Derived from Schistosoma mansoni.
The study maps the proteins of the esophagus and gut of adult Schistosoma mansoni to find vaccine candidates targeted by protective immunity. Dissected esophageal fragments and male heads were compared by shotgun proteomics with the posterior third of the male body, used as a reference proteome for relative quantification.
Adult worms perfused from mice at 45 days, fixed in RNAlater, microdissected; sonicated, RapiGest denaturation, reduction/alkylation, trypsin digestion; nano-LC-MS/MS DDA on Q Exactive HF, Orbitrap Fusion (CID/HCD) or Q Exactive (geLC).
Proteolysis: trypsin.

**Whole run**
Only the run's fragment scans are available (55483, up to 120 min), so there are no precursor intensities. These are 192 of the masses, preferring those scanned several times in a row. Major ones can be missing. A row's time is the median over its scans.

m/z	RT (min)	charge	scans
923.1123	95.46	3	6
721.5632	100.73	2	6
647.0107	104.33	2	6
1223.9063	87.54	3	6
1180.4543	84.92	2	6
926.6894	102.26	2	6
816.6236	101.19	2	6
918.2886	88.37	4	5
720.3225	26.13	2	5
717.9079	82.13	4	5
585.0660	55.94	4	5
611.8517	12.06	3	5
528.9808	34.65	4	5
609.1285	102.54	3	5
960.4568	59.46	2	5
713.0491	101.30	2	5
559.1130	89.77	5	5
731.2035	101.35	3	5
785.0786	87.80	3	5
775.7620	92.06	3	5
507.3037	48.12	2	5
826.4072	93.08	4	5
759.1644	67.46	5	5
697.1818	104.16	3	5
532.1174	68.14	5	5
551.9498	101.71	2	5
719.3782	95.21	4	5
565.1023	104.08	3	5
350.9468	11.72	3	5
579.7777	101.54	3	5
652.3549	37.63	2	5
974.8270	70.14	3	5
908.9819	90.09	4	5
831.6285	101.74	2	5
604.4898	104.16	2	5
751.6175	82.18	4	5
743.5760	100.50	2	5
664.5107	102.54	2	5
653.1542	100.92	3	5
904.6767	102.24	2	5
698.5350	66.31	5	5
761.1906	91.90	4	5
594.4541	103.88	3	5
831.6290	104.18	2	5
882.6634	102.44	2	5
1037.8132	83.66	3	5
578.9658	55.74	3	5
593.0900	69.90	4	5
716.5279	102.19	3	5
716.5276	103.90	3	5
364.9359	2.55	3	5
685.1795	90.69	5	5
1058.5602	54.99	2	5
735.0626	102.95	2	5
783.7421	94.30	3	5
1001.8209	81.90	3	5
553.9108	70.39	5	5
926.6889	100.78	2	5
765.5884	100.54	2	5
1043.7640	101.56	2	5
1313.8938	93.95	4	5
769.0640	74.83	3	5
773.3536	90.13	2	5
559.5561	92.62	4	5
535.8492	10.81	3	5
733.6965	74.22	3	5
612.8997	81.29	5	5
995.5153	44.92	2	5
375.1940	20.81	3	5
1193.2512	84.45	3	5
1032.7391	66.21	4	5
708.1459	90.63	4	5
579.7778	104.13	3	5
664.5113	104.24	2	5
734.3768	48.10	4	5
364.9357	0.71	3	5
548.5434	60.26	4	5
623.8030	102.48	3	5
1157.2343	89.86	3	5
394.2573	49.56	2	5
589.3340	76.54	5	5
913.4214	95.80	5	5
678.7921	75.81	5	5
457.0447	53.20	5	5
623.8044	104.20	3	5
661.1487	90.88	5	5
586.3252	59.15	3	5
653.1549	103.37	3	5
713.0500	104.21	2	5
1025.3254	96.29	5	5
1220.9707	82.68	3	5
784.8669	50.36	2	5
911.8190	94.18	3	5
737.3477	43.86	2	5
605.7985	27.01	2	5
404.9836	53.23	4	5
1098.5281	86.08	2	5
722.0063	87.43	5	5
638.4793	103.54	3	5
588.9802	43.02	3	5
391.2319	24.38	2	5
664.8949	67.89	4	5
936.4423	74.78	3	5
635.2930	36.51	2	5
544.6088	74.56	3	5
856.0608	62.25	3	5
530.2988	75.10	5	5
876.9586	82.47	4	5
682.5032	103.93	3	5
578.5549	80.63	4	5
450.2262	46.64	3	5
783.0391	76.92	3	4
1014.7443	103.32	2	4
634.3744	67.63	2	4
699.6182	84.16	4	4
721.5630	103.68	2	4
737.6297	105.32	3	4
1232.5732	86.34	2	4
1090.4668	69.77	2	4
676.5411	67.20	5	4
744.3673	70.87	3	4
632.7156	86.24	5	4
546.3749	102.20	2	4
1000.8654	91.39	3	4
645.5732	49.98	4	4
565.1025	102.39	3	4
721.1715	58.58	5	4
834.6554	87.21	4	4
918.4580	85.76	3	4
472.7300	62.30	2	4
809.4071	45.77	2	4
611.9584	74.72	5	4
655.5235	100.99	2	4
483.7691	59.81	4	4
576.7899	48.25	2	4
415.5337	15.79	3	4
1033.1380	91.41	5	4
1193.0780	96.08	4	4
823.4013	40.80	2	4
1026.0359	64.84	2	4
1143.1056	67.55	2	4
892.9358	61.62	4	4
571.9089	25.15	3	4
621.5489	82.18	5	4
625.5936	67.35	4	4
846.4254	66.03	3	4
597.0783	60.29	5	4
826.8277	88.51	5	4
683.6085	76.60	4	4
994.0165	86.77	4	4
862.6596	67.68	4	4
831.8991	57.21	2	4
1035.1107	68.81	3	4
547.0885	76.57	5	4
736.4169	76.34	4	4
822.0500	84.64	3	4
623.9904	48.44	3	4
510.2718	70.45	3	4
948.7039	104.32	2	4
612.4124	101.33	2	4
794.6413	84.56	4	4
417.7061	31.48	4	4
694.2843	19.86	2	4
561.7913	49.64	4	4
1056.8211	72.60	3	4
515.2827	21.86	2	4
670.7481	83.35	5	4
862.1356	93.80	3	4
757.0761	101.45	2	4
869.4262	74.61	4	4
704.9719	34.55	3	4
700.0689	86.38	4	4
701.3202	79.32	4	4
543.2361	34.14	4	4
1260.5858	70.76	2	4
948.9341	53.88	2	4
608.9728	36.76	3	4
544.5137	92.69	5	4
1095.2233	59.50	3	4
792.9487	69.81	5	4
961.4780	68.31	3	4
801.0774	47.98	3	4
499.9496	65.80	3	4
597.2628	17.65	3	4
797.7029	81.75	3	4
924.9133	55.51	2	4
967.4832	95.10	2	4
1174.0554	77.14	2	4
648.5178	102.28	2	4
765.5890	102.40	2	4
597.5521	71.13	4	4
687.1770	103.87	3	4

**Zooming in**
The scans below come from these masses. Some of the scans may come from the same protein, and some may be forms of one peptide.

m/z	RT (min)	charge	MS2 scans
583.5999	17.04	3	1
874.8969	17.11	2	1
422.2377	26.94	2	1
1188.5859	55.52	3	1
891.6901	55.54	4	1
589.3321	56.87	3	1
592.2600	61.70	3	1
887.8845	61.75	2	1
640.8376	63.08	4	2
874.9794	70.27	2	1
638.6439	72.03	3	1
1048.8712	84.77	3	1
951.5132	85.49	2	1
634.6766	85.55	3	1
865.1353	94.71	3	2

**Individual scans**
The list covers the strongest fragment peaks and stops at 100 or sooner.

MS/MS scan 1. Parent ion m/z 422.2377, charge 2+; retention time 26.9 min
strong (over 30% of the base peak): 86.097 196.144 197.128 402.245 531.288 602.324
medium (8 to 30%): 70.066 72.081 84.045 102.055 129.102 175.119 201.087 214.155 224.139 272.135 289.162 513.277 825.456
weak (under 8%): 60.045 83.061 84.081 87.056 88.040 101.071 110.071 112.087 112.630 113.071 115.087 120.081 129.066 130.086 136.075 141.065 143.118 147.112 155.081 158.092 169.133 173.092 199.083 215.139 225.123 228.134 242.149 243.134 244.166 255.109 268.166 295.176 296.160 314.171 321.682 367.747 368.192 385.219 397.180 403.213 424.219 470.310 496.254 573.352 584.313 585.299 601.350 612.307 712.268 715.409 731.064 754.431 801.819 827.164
Top candidate: QLAELNR, probability 99%
Peak labels:
84.045	imm E-H2O
86.097	imm L/I
87.056	imm N
101.071	a1
102.055	imm E
112.087	imm R-NH3
158.092	y1-NH3
173.092	int AE-CO
175.119	y1
201.087	int AE
214.155	a2
215.139	int EL-CO
224.139	b2-H2O
225.123	b2-NH3
228.134	int LN
242.149	b2
243.134	int EL
272.135	y2-NH3
289.162	y2
295.176	b3-H2O
296.160	b3-NH3
314.171	int LAE
385.219	y3-NH3
402.245	y3
424.219	b4-H2O
513.277	y4-H2O
531.288	y4
584.313	y5-H2O
585.299	y5-NH3
602.324	y5
715.409	y6

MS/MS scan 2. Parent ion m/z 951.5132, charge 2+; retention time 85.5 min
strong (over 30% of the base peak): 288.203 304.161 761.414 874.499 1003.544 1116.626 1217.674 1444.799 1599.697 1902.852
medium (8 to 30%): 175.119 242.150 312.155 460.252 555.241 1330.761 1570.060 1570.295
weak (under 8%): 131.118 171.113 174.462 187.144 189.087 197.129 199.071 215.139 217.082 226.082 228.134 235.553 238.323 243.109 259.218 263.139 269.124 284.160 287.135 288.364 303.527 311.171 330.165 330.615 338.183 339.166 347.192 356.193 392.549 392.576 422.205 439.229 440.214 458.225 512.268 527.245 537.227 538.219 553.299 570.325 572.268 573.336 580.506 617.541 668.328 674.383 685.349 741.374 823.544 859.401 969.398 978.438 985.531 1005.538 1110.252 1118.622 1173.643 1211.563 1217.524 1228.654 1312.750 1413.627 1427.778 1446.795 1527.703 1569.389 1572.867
Top candidate: DTLQNLTLELSTLGDLR, probability 99%
Peak labels:
171.113	int LG
175.119	y1
187.144	int TL-CO
189.087	a2
197.129	int TL-H2O
199.071	b2-H2O
215.139	int TL
217.082	b2
228.134	int NL
242.150	int LQ
243.109	int QN
288.203	y2
312.155	b3-H2O
330.165	b3
356.193	int LQN
440.214	b4-H2O
458.225	b4
460.252	y4
555.241	b5-NH3
572.268	b5
573.336	y5
668.328	b6-NH3
674.383	y6
685.349	b6
761.414	y7
874.499	y8
985.531	y9-H2O
1003.544	y9
1116.626	y10
1217.674	y11
1228.654	b11
1312.750	y12-H2O
1330.761	y12
1427.778	y13-NH3
1444.799	y13
1572.867	y14

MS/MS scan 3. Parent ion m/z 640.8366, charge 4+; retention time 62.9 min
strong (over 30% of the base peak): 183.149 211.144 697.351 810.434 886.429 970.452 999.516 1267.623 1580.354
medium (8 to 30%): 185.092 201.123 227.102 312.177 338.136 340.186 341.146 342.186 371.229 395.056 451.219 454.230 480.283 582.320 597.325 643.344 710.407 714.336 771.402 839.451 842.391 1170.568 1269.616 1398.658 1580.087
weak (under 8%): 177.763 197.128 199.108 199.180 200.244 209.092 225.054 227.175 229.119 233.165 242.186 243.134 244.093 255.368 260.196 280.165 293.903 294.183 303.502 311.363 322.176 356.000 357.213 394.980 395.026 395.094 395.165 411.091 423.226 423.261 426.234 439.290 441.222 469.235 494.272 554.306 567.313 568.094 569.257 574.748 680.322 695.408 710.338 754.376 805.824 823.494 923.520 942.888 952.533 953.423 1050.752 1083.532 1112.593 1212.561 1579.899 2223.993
Top candidate: LKEPELLEPIMPSIQQC[Carbamidomethyl]LEHR, probability 99%
Peak labels:
242.186	b2
312.177	y2
322.176	int PEL-H2O
340.186	int PEL
342.186	int PIM
371.229	b3
426.234	int PSIQ
441.222	y3
554.306	y4
597.325	b5
710.407	b6
714.336	y5
823.494	b7
842.391	y6
952.533	b8
953.423	y7-NH3
970.452	y7
1083.532	y8
1170.568	y9
1267.623	y10
1398.658	y11

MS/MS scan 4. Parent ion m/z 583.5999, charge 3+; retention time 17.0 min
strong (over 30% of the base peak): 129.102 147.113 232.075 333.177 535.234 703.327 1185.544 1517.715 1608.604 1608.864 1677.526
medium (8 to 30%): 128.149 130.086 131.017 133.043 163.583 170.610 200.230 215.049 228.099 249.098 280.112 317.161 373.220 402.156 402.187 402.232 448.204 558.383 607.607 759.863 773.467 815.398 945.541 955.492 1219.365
Top candidate: AC[Carbamidomethyl]STNTRPSAPASDGEK, probability 90%
Peak labels:
129.102	y1-H2O
130.086	y1-NH3
133.043	imm C(cam)
147.113	y1
232.075	b2
333.177	y3
448.204	y4
535.234	y5
703.327	y7
1517.715	y15

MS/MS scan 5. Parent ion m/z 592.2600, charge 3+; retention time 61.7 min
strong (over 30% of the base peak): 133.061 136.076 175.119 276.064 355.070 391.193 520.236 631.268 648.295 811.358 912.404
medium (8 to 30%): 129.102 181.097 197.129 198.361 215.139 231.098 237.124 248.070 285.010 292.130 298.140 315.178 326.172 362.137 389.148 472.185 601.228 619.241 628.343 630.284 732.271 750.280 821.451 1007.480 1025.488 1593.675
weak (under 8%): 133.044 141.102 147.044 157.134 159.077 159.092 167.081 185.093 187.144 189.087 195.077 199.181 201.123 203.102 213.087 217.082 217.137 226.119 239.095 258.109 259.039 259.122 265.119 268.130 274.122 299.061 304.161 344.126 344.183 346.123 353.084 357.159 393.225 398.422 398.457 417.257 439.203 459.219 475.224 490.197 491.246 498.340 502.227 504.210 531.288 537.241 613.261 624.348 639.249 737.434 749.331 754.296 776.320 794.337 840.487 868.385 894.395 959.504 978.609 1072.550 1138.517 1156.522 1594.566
Top candidate: DC[Carbamidomethyl]LTEMLTYQESER, probability 99%
Peak labels:
133.044	imm C(cam)
136.076	imm Y
175.119	y1
187.144	int LT-CO
189.087	int ES-CO
197.129	int LT-H2O
203.102	int TE-CO
213.087	int TE-H2O
215.139	int LT
217.082	int ES
231.098	int TE
237.124	int TY-CO
248.070	a2
258.109	int QE
265.119	int TY
274.122	int C[Carbamidomethyl]L
276.064	b2
292.130	int YQ
304.161	y2
326.172	int LTE-H2O
344.126	int TEM-H2O
344.183	int LTE
346.123	int ESE
362.137	int TEM
389.148	b3
391.193	y3
472.185	b4-H2O
475.224	int LTEM
490.197	b4
502.227	y4-H2O
504.210	int C[Carbamidomethyl]LTE
520.236	y4
601.228	b5-H2O
619.241	b5
630.284	y5-H2O
631.268	y5-NH3
648.295	y5
732.271	b6-H2O
750.280	b6
794.337	y6-NH3
811.358	y6
894.395	y7-H2O
912.404	y7
1007.480	y8-H2O
1025.488	y8
1138.517	y9-H2O
1156.522	y9

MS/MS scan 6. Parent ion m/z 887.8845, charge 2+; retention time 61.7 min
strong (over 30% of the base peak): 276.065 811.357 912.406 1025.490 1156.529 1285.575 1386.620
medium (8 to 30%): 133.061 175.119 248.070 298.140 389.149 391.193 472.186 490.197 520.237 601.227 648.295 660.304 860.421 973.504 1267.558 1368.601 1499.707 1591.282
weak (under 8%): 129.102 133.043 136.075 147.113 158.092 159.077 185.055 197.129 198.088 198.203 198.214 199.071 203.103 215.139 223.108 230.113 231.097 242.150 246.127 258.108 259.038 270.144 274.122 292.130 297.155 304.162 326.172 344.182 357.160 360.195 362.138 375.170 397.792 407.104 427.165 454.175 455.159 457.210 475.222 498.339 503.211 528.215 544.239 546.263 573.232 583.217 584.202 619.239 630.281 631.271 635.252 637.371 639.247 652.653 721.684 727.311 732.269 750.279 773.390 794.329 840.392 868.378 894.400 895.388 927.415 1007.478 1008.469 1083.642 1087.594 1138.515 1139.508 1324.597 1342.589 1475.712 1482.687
The same neutral mass as scan 5, in a different charge state and at about the same time. Recurring here: that scan's y2, y3, y4, y5, y6, y7, y8 and y9.
Top candidate: DC[Carbamidomethyl]LTEMLTYQESER, probability 99%
Peak labels:
133.043	imm C(cam)
136.075	imm Y
158.092	y1-NH3
175.119	y1
197.129	int LT-H2O
203.103	int TE-CO
215.139	int LT
231.097	int TE
246.127	int C[Carbamidomethyl]L-CO
248.070	a2
258.108	int QE
274.122	int C[Carbamidomethyl]L
276.065	b2
292.130	int YQ
304.162	y2
326.172	int LTE-H2O
344.182	int LTE
357.160	int C[Carbamidomethyl]LT-H2O
362.138	int TEM
375.170	int C[Carbamidomethyl]LT
389.149	b3
391.193	y3
472.186	b4-H2O
475.222	int LTEM
490.197	b4
503.211	y4-NH3
520.237	y4
601.227	b5-H2O
619.239	b5
630.281	y5-H2O
631.271	y5-NH3
648.295	y5
732.269	b6-H2O
750.279	b6
794.329	y6-NH3
811.357	y6
894.400	y7-H2O
912.406	y7
1007.478	y8-H2O
1008.469	y8-NH3
1025.490	y8
1138.515	y9-H2O
1139.508	y9-NH3
1156.529	y9
1267.558	y10-H2O
1285.575	y10
1368.601	y11-H2O
1386.620	y11
1482.687	y12-NH3
1499.707	y12
Likely interfering peptide: TQSGSPSEGILQSGDEILSINGENAR, 3+, precursor 887.10. Ions: b2 230.113, y5 546.263, y6 660.304, y7 773.390, y8 860.421, y9 973.504

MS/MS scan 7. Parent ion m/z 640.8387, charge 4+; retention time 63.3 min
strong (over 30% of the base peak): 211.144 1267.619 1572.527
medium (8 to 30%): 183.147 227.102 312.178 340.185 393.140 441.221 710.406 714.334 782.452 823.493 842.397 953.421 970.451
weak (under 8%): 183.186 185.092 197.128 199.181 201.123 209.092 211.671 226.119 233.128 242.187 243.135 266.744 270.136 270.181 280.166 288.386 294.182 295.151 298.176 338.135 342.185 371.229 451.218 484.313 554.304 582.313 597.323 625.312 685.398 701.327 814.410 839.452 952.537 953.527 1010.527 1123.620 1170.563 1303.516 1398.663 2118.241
Same precursor as scan 3 and at about the same time. The peaks in common include scan 3's y3, y4, y5, y6, y7, y9, y10 and y11.
Top candidate: LKEPELLEPIMPSIQQC[Carbamidomethyl]LEHR, probability 99%
Peak labels:
185.092	int PS
201.123	int SI
209.092	int EP-H2O
211.144	int PI
227.102	int EP
242.187	b2
243.135	int EL
280.166	int PSI-H2O
295.151	y2-NH3
298.176	int PSI
312.178	y2
340.185	int PEL
342.185	int PIM
371.229	b3
441.221	y3
554.304	y4
582.313	int PELLE
597.323	b5
625.312	y10-H2O^2+
710.406	b6
714.334	y5
823.493	b7
842.397	y6
952.537	b8
953.421	y7-NH3
970.451	y7
1170.563	y9
1267.619	y10
1398.663	y11
Likely interfering peptide: FSHSEIILTLPSVINPR, 3+, precursor 641.70. Ions: y6 685.398, b6 701.327, y7 782.452, b7 814.410

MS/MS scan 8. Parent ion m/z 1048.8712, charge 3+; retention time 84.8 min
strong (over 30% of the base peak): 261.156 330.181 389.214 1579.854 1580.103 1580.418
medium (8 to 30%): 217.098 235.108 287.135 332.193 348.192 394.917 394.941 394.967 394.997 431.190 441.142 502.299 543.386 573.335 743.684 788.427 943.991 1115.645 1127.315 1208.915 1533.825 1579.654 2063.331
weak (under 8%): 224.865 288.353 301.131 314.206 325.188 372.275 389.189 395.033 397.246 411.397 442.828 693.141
Top candidate: FSLLTGQTEFGDTVDRFDLTLSQALGAGGK, probability 90%
Peak labels:
217.098	b2-H2O
235.108	b2
261.156	y3
287.135	int TGQ
314.206	int SLL
330.181	b3-H2O
332.193	y4
348.192	b3
389.214	y5
502.299	y6
573.335	y7
788.427	y9
1115.645	y12

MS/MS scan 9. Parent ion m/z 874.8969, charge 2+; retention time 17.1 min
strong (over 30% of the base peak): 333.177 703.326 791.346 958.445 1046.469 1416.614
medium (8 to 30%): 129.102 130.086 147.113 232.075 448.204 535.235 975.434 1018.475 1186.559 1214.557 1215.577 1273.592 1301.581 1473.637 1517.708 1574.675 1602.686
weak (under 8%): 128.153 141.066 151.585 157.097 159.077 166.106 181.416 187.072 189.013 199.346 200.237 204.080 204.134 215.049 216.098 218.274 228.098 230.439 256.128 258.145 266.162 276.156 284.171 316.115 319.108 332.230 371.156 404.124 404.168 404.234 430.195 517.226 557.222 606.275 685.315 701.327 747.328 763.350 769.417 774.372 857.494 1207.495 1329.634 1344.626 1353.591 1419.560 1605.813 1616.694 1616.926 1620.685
Same neutral mass as scan 4, at another charge and at about the same time. Shared peaks include that scan's b2, y1, y3, y4, y5, y7 and y15.
Top candidate: AC[Carbamidomethyl]STNTRPSAPASDGEK, probability 99%
Peak labels:
129.102	y1-H2O
130.086	y1-NH3
141.066	int SA-H2O
147.113	y1
159.077	int SA
187.072	int GE
204.080	a2
216.098	int TN
232.075	b2
256.128	int PSA
258.145	y2-H2O
276.156	y2
319.108	b3
333.177	y3
371.156	int PASD
430.195	y4-H2O
448.204	y4
517.226	y5-H2O
535.235	y5
557.222	int PASDGE
606.275	y6
685.315	y7-H2O
703.326	y7
763.350	a7
774.372	y8
791.346	b7
958.445	y10
975.434	b9
1018.475	a10
1046.469	b10
1186.559	a12
1214.557	b12
1273.592	a13
1301.581	b13
1329.634	y13
1416.614	b14
1473.637	b15
1517.708	y15
1602.686	b16

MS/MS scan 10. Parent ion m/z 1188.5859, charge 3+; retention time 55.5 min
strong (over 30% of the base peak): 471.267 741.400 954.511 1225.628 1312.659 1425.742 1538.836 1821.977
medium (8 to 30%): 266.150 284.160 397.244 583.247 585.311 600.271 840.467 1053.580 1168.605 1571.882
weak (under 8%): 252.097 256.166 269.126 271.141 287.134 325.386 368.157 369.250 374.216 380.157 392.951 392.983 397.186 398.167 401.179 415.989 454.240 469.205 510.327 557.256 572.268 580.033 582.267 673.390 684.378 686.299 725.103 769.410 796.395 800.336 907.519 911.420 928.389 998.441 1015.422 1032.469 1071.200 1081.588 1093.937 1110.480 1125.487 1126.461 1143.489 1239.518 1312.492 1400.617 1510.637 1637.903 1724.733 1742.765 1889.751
Top candidate: QASQANPVDSSAENQSQPSVLISGDVNVGVNPAQR, probability 99%
Peak labels:
256.166	int VGV
266.150	int PSV-H2O
269.126	b3-H2O
271.141	int NVG
284.160	int PSV
287.134	b3
374.216	y3
397.186	b4-H2O
397.244	int PSVL
398.167	b4-NH3
401.179	int SQAN
454.240	y4-NH3
469.205	b5-NH3
471.267	y4
510.327	int PSVLI
557.256	int PVDSSA
582.267	b6-H2O
583.247	b6-NH3
585.311	y5
600.271	b6
684.378	y6
741.400	y7
796.395	b8
840.467	y8
911.420	b9
954.511	y9
1053.580	y10
1168.605	y11
1225.628	y12
1312.659	y13
1425.742	y14
1510.637	b15-NH3
1538.836	y15
1637.903	y16
1724.733	b17-H2O
1742.765	b17
1821.977	y18

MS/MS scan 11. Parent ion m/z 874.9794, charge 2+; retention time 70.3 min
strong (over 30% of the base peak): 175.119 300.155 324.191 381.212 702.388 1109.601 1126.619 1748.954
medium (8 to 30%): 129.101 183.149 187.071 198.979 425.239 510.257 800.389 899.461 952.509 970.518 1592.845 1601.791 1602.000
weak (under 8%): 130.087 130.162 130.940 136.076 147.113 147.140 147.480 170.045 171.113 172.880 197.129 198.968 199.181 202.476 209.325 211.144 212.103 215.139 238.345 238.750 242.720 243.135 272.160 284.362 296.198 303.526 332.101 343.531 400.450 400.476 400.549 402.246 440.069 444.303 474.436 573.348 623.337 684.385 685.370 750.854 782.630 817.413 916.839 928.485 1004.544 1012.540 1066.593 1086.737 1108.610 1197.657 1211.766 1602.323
Top candidate: [Gln->pyro-Glu]-QVIGELPLVDEELRR, probability 99%
Peak labels:
171.113	int IG
175.119	y1
183.149	int LP-CO
187.071	int GE
211.144	int LP
215.139	int EL-CO
243.135	int EL
296.198	a3
300.155	int IGE
324.191	b3
381.212	b4
425.239	int PLVD
444.303	y3
510.257	b5
573.348	y4
623.337	b6
684.385	y5-H2O
685.370	y5-NH3
702.388	y5
800.389	y6-NH3
817.413	y6
899.461	y7-NH3
1012.540	y8-NH3
1108.610	y9-H2O
1109.601	y9-NH3
1126.619	y9
1748.954	parent

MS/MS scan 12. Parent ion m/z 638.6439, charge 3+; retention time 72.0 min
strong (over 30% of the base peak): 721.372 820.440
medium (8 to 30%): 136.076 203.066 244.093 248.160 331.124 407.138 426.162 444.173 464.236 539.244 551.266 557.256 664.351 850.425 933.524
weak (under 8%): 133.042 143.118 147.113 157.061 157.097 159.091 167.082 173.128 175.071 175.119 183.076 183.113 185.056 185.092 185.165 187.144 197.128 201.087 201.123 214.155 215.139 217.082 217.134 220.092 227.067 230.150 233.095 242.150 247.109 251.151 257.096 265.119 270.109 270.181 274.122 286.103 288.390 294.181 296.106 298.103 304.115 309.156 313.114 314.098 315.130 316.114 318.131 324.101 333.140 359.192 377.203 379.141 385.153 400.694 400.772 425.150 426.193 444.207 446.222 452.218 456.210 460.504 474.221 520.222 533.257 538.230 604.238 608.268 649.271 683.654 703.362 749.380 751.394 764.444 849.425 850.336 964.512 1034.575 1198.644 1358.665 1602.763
Top candidate: [Acetyl]-ASDQIC[Carbamidomethyl]YTLVGLSSETK, probability 99%
Peak labels:
133.042	imm C(cam)
136.076	imm Y
147.113	y1
157.061	int SS-H2O
157.097	int VG
173.128	int LS-CO
175.071	int SS
183.076	b2-H2O
183.113	int LS-H2O
185.056	int SD-H2O
187.144	int TL-CO
197.128	int TL-H2O
201.087	b2
201.123	int LS
203.066	int SD
214.155	int QI-CO
215.139	int TL
217.082	int SE
230.150	y2-H2O
242.150	int QI
244.093	int DQ
247.109	int YT-H2O
248.160	y2
265.119	int YT
270.181	int LVG
274.122	int IC[Carbamidomethyl]
286.103	int SSE-H2O
296.106	int C[Carbamidomethyl]Y-CO
298.103	b3-H2O
304.115	int SSE
313.114	int SDQ-H2O
316.114	b3
318.131	int SET
324.101	int C[Carbamidomethyl]Y
331.124	int SDQ
359.192	y3-H2O
377.203	y3
407.138	int C[Carbamidomethyl]YT-H2O
425.150	int C[Carbamidomethyl]YT
426.162	b4-H2O
444.173	b4
444.207	int SDQI
446.222	y4-H2O
464.236	y4
533.257	y5-H2O
538.230	int IC[Carbamidomethyl]YT
539.244	b5-H2O
551.266	y5
557.256	b5
664.351	y6
703.362	y7-H2O
721.372	y7
820.440	y8
933.524	y9
1034.575	y10

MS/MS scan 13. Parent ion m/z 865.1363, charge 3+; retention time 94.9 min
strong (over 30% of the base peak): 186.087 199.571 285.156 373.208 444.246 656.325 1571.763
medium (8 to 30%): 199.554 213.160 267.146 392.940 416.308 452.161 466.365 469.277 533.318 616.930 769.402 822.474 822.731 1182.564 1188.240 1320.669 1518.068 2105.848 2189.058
Top candidate: NAVLAIFTIYKNFESLIPDAPEK, probability 90%
Peak labels:
186.087	b2
213.160	int VL
267.146	b3-H2O
285.156	b3
373.208	y3
444.246	y4
469.277	b5
656.325	y6
769.402	y7

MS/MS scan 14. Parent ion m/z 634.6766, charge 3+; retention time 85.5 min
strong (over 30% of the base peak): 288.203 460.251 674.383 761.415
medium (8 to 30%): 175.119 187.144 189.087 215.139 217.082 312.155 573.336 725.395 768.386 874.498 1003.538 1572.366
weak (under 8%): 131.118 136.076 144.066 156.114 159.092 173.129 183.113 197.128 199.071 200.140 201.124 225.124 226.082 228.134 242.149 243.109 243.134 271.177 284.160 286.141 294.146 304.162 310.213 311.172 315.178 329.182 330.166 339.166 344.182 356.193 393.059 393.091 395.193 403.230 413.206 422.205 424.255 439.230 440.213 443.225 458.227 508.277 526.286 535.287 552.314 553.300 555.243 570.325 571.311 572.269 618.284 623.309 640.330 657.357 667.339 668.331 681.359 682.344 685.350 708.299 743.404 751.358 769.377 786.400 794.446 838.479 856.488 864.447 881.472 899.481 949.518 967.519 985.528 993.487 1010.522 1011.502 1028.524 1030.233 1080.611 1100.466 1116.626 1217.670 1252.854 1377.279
The same neutral mass as scan 2, in a different charge state and at about the same time. Recurring here: scan 2's y4, y5, y6, y7, y8, y9, y10 and y11.
Top candidate: DTLQNLTLELSTLGDLR, probability 99%
Peak labels:
173.129	int LS-CO
175.119	y1
183.113	int LS-H2O
187.144	int TL-CO
189.087	a2
197.128	int TL-H2O
199.071	b2-H2O
200.140	int NL-CO
201.124	int LS
215.139	int TL
217.082	b2
225.124	int LE-H2O
228.134	int NL
242.149	int LQ
243.109	int QN
243.134	int LE
271.177	y2-NH3
286.141	int LGD
288.203	y2
312.155	b3-H2O
329.182	y6-NH3^2+
330.166	b3
344.182	int TLE
356.193	int LQN
403.230	y3
440.213	b4-H2O
443.225	y4-NH3
458.227	b4
460.251	y4
555.243	b5-NH3
572.269	b5
573.336	y5
657.357	y6-NH3
667.339	b6-H2O
668.331	b6-NH3
674.383	y6
685.350	b6
743.404	y7-H2O
761.415	y7
768.386	b7-H2O
769.377	b7-NH3
786.400	b7
856.488	y8-H2O
874.498	y8
881.472	b8-H2O
899.481	b8
985.528	y9-H2O
1003.538	y9
1010.522	b9-H2O
1011.502	b9-NH3
1028.524	b9
1116.626	y10
1217.670	y11

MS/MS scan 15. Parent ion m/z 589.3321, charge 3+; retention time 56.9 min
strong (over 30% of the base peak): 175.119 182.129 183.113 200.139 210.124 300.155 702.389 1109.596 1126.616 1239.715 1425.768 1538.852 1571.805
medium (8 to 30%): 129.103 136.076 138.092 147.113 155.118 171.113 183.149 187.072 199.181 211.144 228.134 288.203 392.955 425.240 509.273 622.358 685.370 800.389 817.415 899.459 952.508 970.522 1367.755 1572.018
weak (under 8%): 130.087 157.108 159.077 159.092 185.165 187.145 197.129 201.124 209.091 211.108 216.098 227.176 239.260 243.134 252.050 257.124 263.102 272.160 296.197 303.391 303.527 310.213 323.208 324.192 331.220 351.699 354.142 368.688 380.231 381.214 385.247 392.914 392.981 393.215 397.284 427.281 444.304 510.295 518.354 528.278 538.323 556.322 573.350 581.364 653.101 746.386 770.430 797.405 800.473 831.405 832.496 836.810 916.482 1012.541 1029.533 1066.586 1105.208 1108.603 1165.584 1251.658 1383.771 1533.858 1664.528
Relative to scan 11, the neutral mass is about 17.03 Da heavier. The peaks in common include that scan's y1, y3, y4, y5, y6 and y9.
Top candidate: QVIGELPLVDEELRR, probability 99%
Peak labels:
157.108	y1-H2O
159.077	int GE-CO
171.113	int IG
175.119	y1
183.149	int LP-CO
187.072	int GE
200.139	a2
210.124	b2-H2O
211.108	b2-NH3
211.144	int LP
228.134	b2
243.134	int EL
300.155	int IGE
310.213	int PLV
323.208	b3-H2O
324.192	b3-NH3
331.220	y2
351.699	y5^2+
380.231	b4-H2O
381.214	b4-NH3
425.240	int PLVD
427.281	y3-NH3
444.304	y3
509.273	b5-H2O
528.278	int EELR
556.322	y4-NH3
573.350	y4
622.358	b6-H2O
685.370	y5-NH3
702.389	y5
800.389	y6-NH3
817.415	y6
832.496	b8-H2O
899.459	y7-NH3
916.482	y7
1012.541	y8-NH3
1108.603	y9-H2O
1109.596	y9-NH3
1126.616	y9
1239.715	y10
1425.768	y12
1538.852	y13

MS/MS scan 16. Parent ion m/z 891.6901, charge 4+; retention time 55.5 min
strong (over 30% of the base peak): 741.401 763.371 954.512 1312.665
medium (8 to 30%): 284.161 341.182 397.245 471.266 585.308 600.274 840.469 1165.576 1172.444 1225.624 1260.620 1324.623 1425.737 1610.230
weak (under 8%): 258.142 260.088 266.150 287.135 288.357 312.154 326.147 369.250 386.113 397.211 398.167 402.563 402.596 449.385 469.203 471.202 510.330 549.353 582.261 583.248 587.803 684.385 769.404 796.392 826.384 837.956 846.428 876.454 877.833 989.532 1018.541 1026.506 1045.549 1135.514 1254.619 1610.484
Same neutral mass as scan 10, at another charge and at about the same time. Shared peaks include that scan's y5, y6, y7, y8, y9, y12, y13 and y14.
Top candidate: QASQANPVDSSAENQSQPSVLISGDVNVGVNPAQR, probability 90%
Peak labels:
260.088	int SGD
266.150	int PSV-H2O
284.161	int PSV
287.135	b3
312.154	int PVD
397.245	int PSVL
398.167	b4-NH3
469.203	b5-NH3
471.266	y4
510.330	int PSVLI
582.261	b6-H2O
583.248	b6-NH3
585.308	y5
600.274	b6
684.385	y6
741.401	y7
796.392	b8
840.469	y8
954.512	y9
1225.624	y12
1312.665	y13
1425.737	y14

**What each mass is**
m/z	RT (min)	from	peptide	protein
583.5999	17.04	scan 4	AC[Carbamidomethyl]STNTRPSAPASDGEK	Coatomer subunit beta (A0A3Q0KKR9)
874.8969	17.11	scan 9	AC[Carbamidomethyl]STNTRPSAPASDGEK	Coatomer subunit beta (A0A3Q0KKR9)
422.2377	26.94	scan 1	QLAELNR	Coatomer subunit beta (A0A3Q0KKR9)
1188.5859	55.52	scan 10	QASQANPVDSSAENQSQPSVLISGDVNVGVNPAQR	Coatomer subunit beta (A0A3Q0KKR9)
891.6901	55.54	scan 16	QASQANPVDSSAENQSQPSVLISGDVNVGVNPAQR	Coatomer subunit beta (A0A3Q0KKR9)
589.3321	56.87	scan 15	QVIGELPLVDEELRR	Coatomer subunit beta (A0A3Q0KKR9)
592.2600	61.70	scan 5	DC[Carbamidomethyl]LTEMLTYQESER	Coatomer subunit beta (A0A3Q0KKR9)
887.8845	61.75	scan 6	DC[Carbamidomethyl]LTEMLTYQESER	Coatomer subunit beta (A0A3Q0KKR9)
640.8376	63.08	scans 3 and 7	LKEPELLEPIMPSIQQC[Carbamidomethyl]LEHR	Coatomer subunit beta (A0A3Q0KKR9)
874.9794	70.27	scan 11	[Gln->pyro-Glu]-QVIGELPLVDEELRR	Coatomer subunit beta (A0A3Q0KKR9)
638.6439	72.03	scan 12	[Acetyl]-ASDQIC[Carbamidomethyl]YTLVGLSSETK	Coatomer subunit beta (A0A3Q0KKR9)
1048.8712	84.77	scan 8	FSLLTGQTEFGDTVDRFDLTLSQALGAGGK	Coatomer subunit beta (A0A3Q0KKR9)
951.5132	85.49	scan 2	DTLQNLTLELSTLGDLR	Coatomer subunit beta (A0A3Q0KKR9)
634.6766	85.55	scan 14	DTLQNLTLELSTLGDLR	Coatomer subunit beta (A0A3Q0KKR9)
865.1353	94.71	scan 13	NAVLAIFTIYKNFESLIPDAPEK	Coatomer subunit beta (A0A3Q0KKR9)

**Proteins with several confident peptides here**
- Scans 1, 2, 3, 4, 5, 6, 7, 8, 9, 10, 11, 12, 13, 14, 15 and 16: 10 peptides of Coatomer subunit beta (A0A3Q0KKR9). These scans cover residues 2-18, 126-146, 153-175, 364-380, 498-547, 689-702, 719-725, 732-761 and 811-827 of its 1048 residues.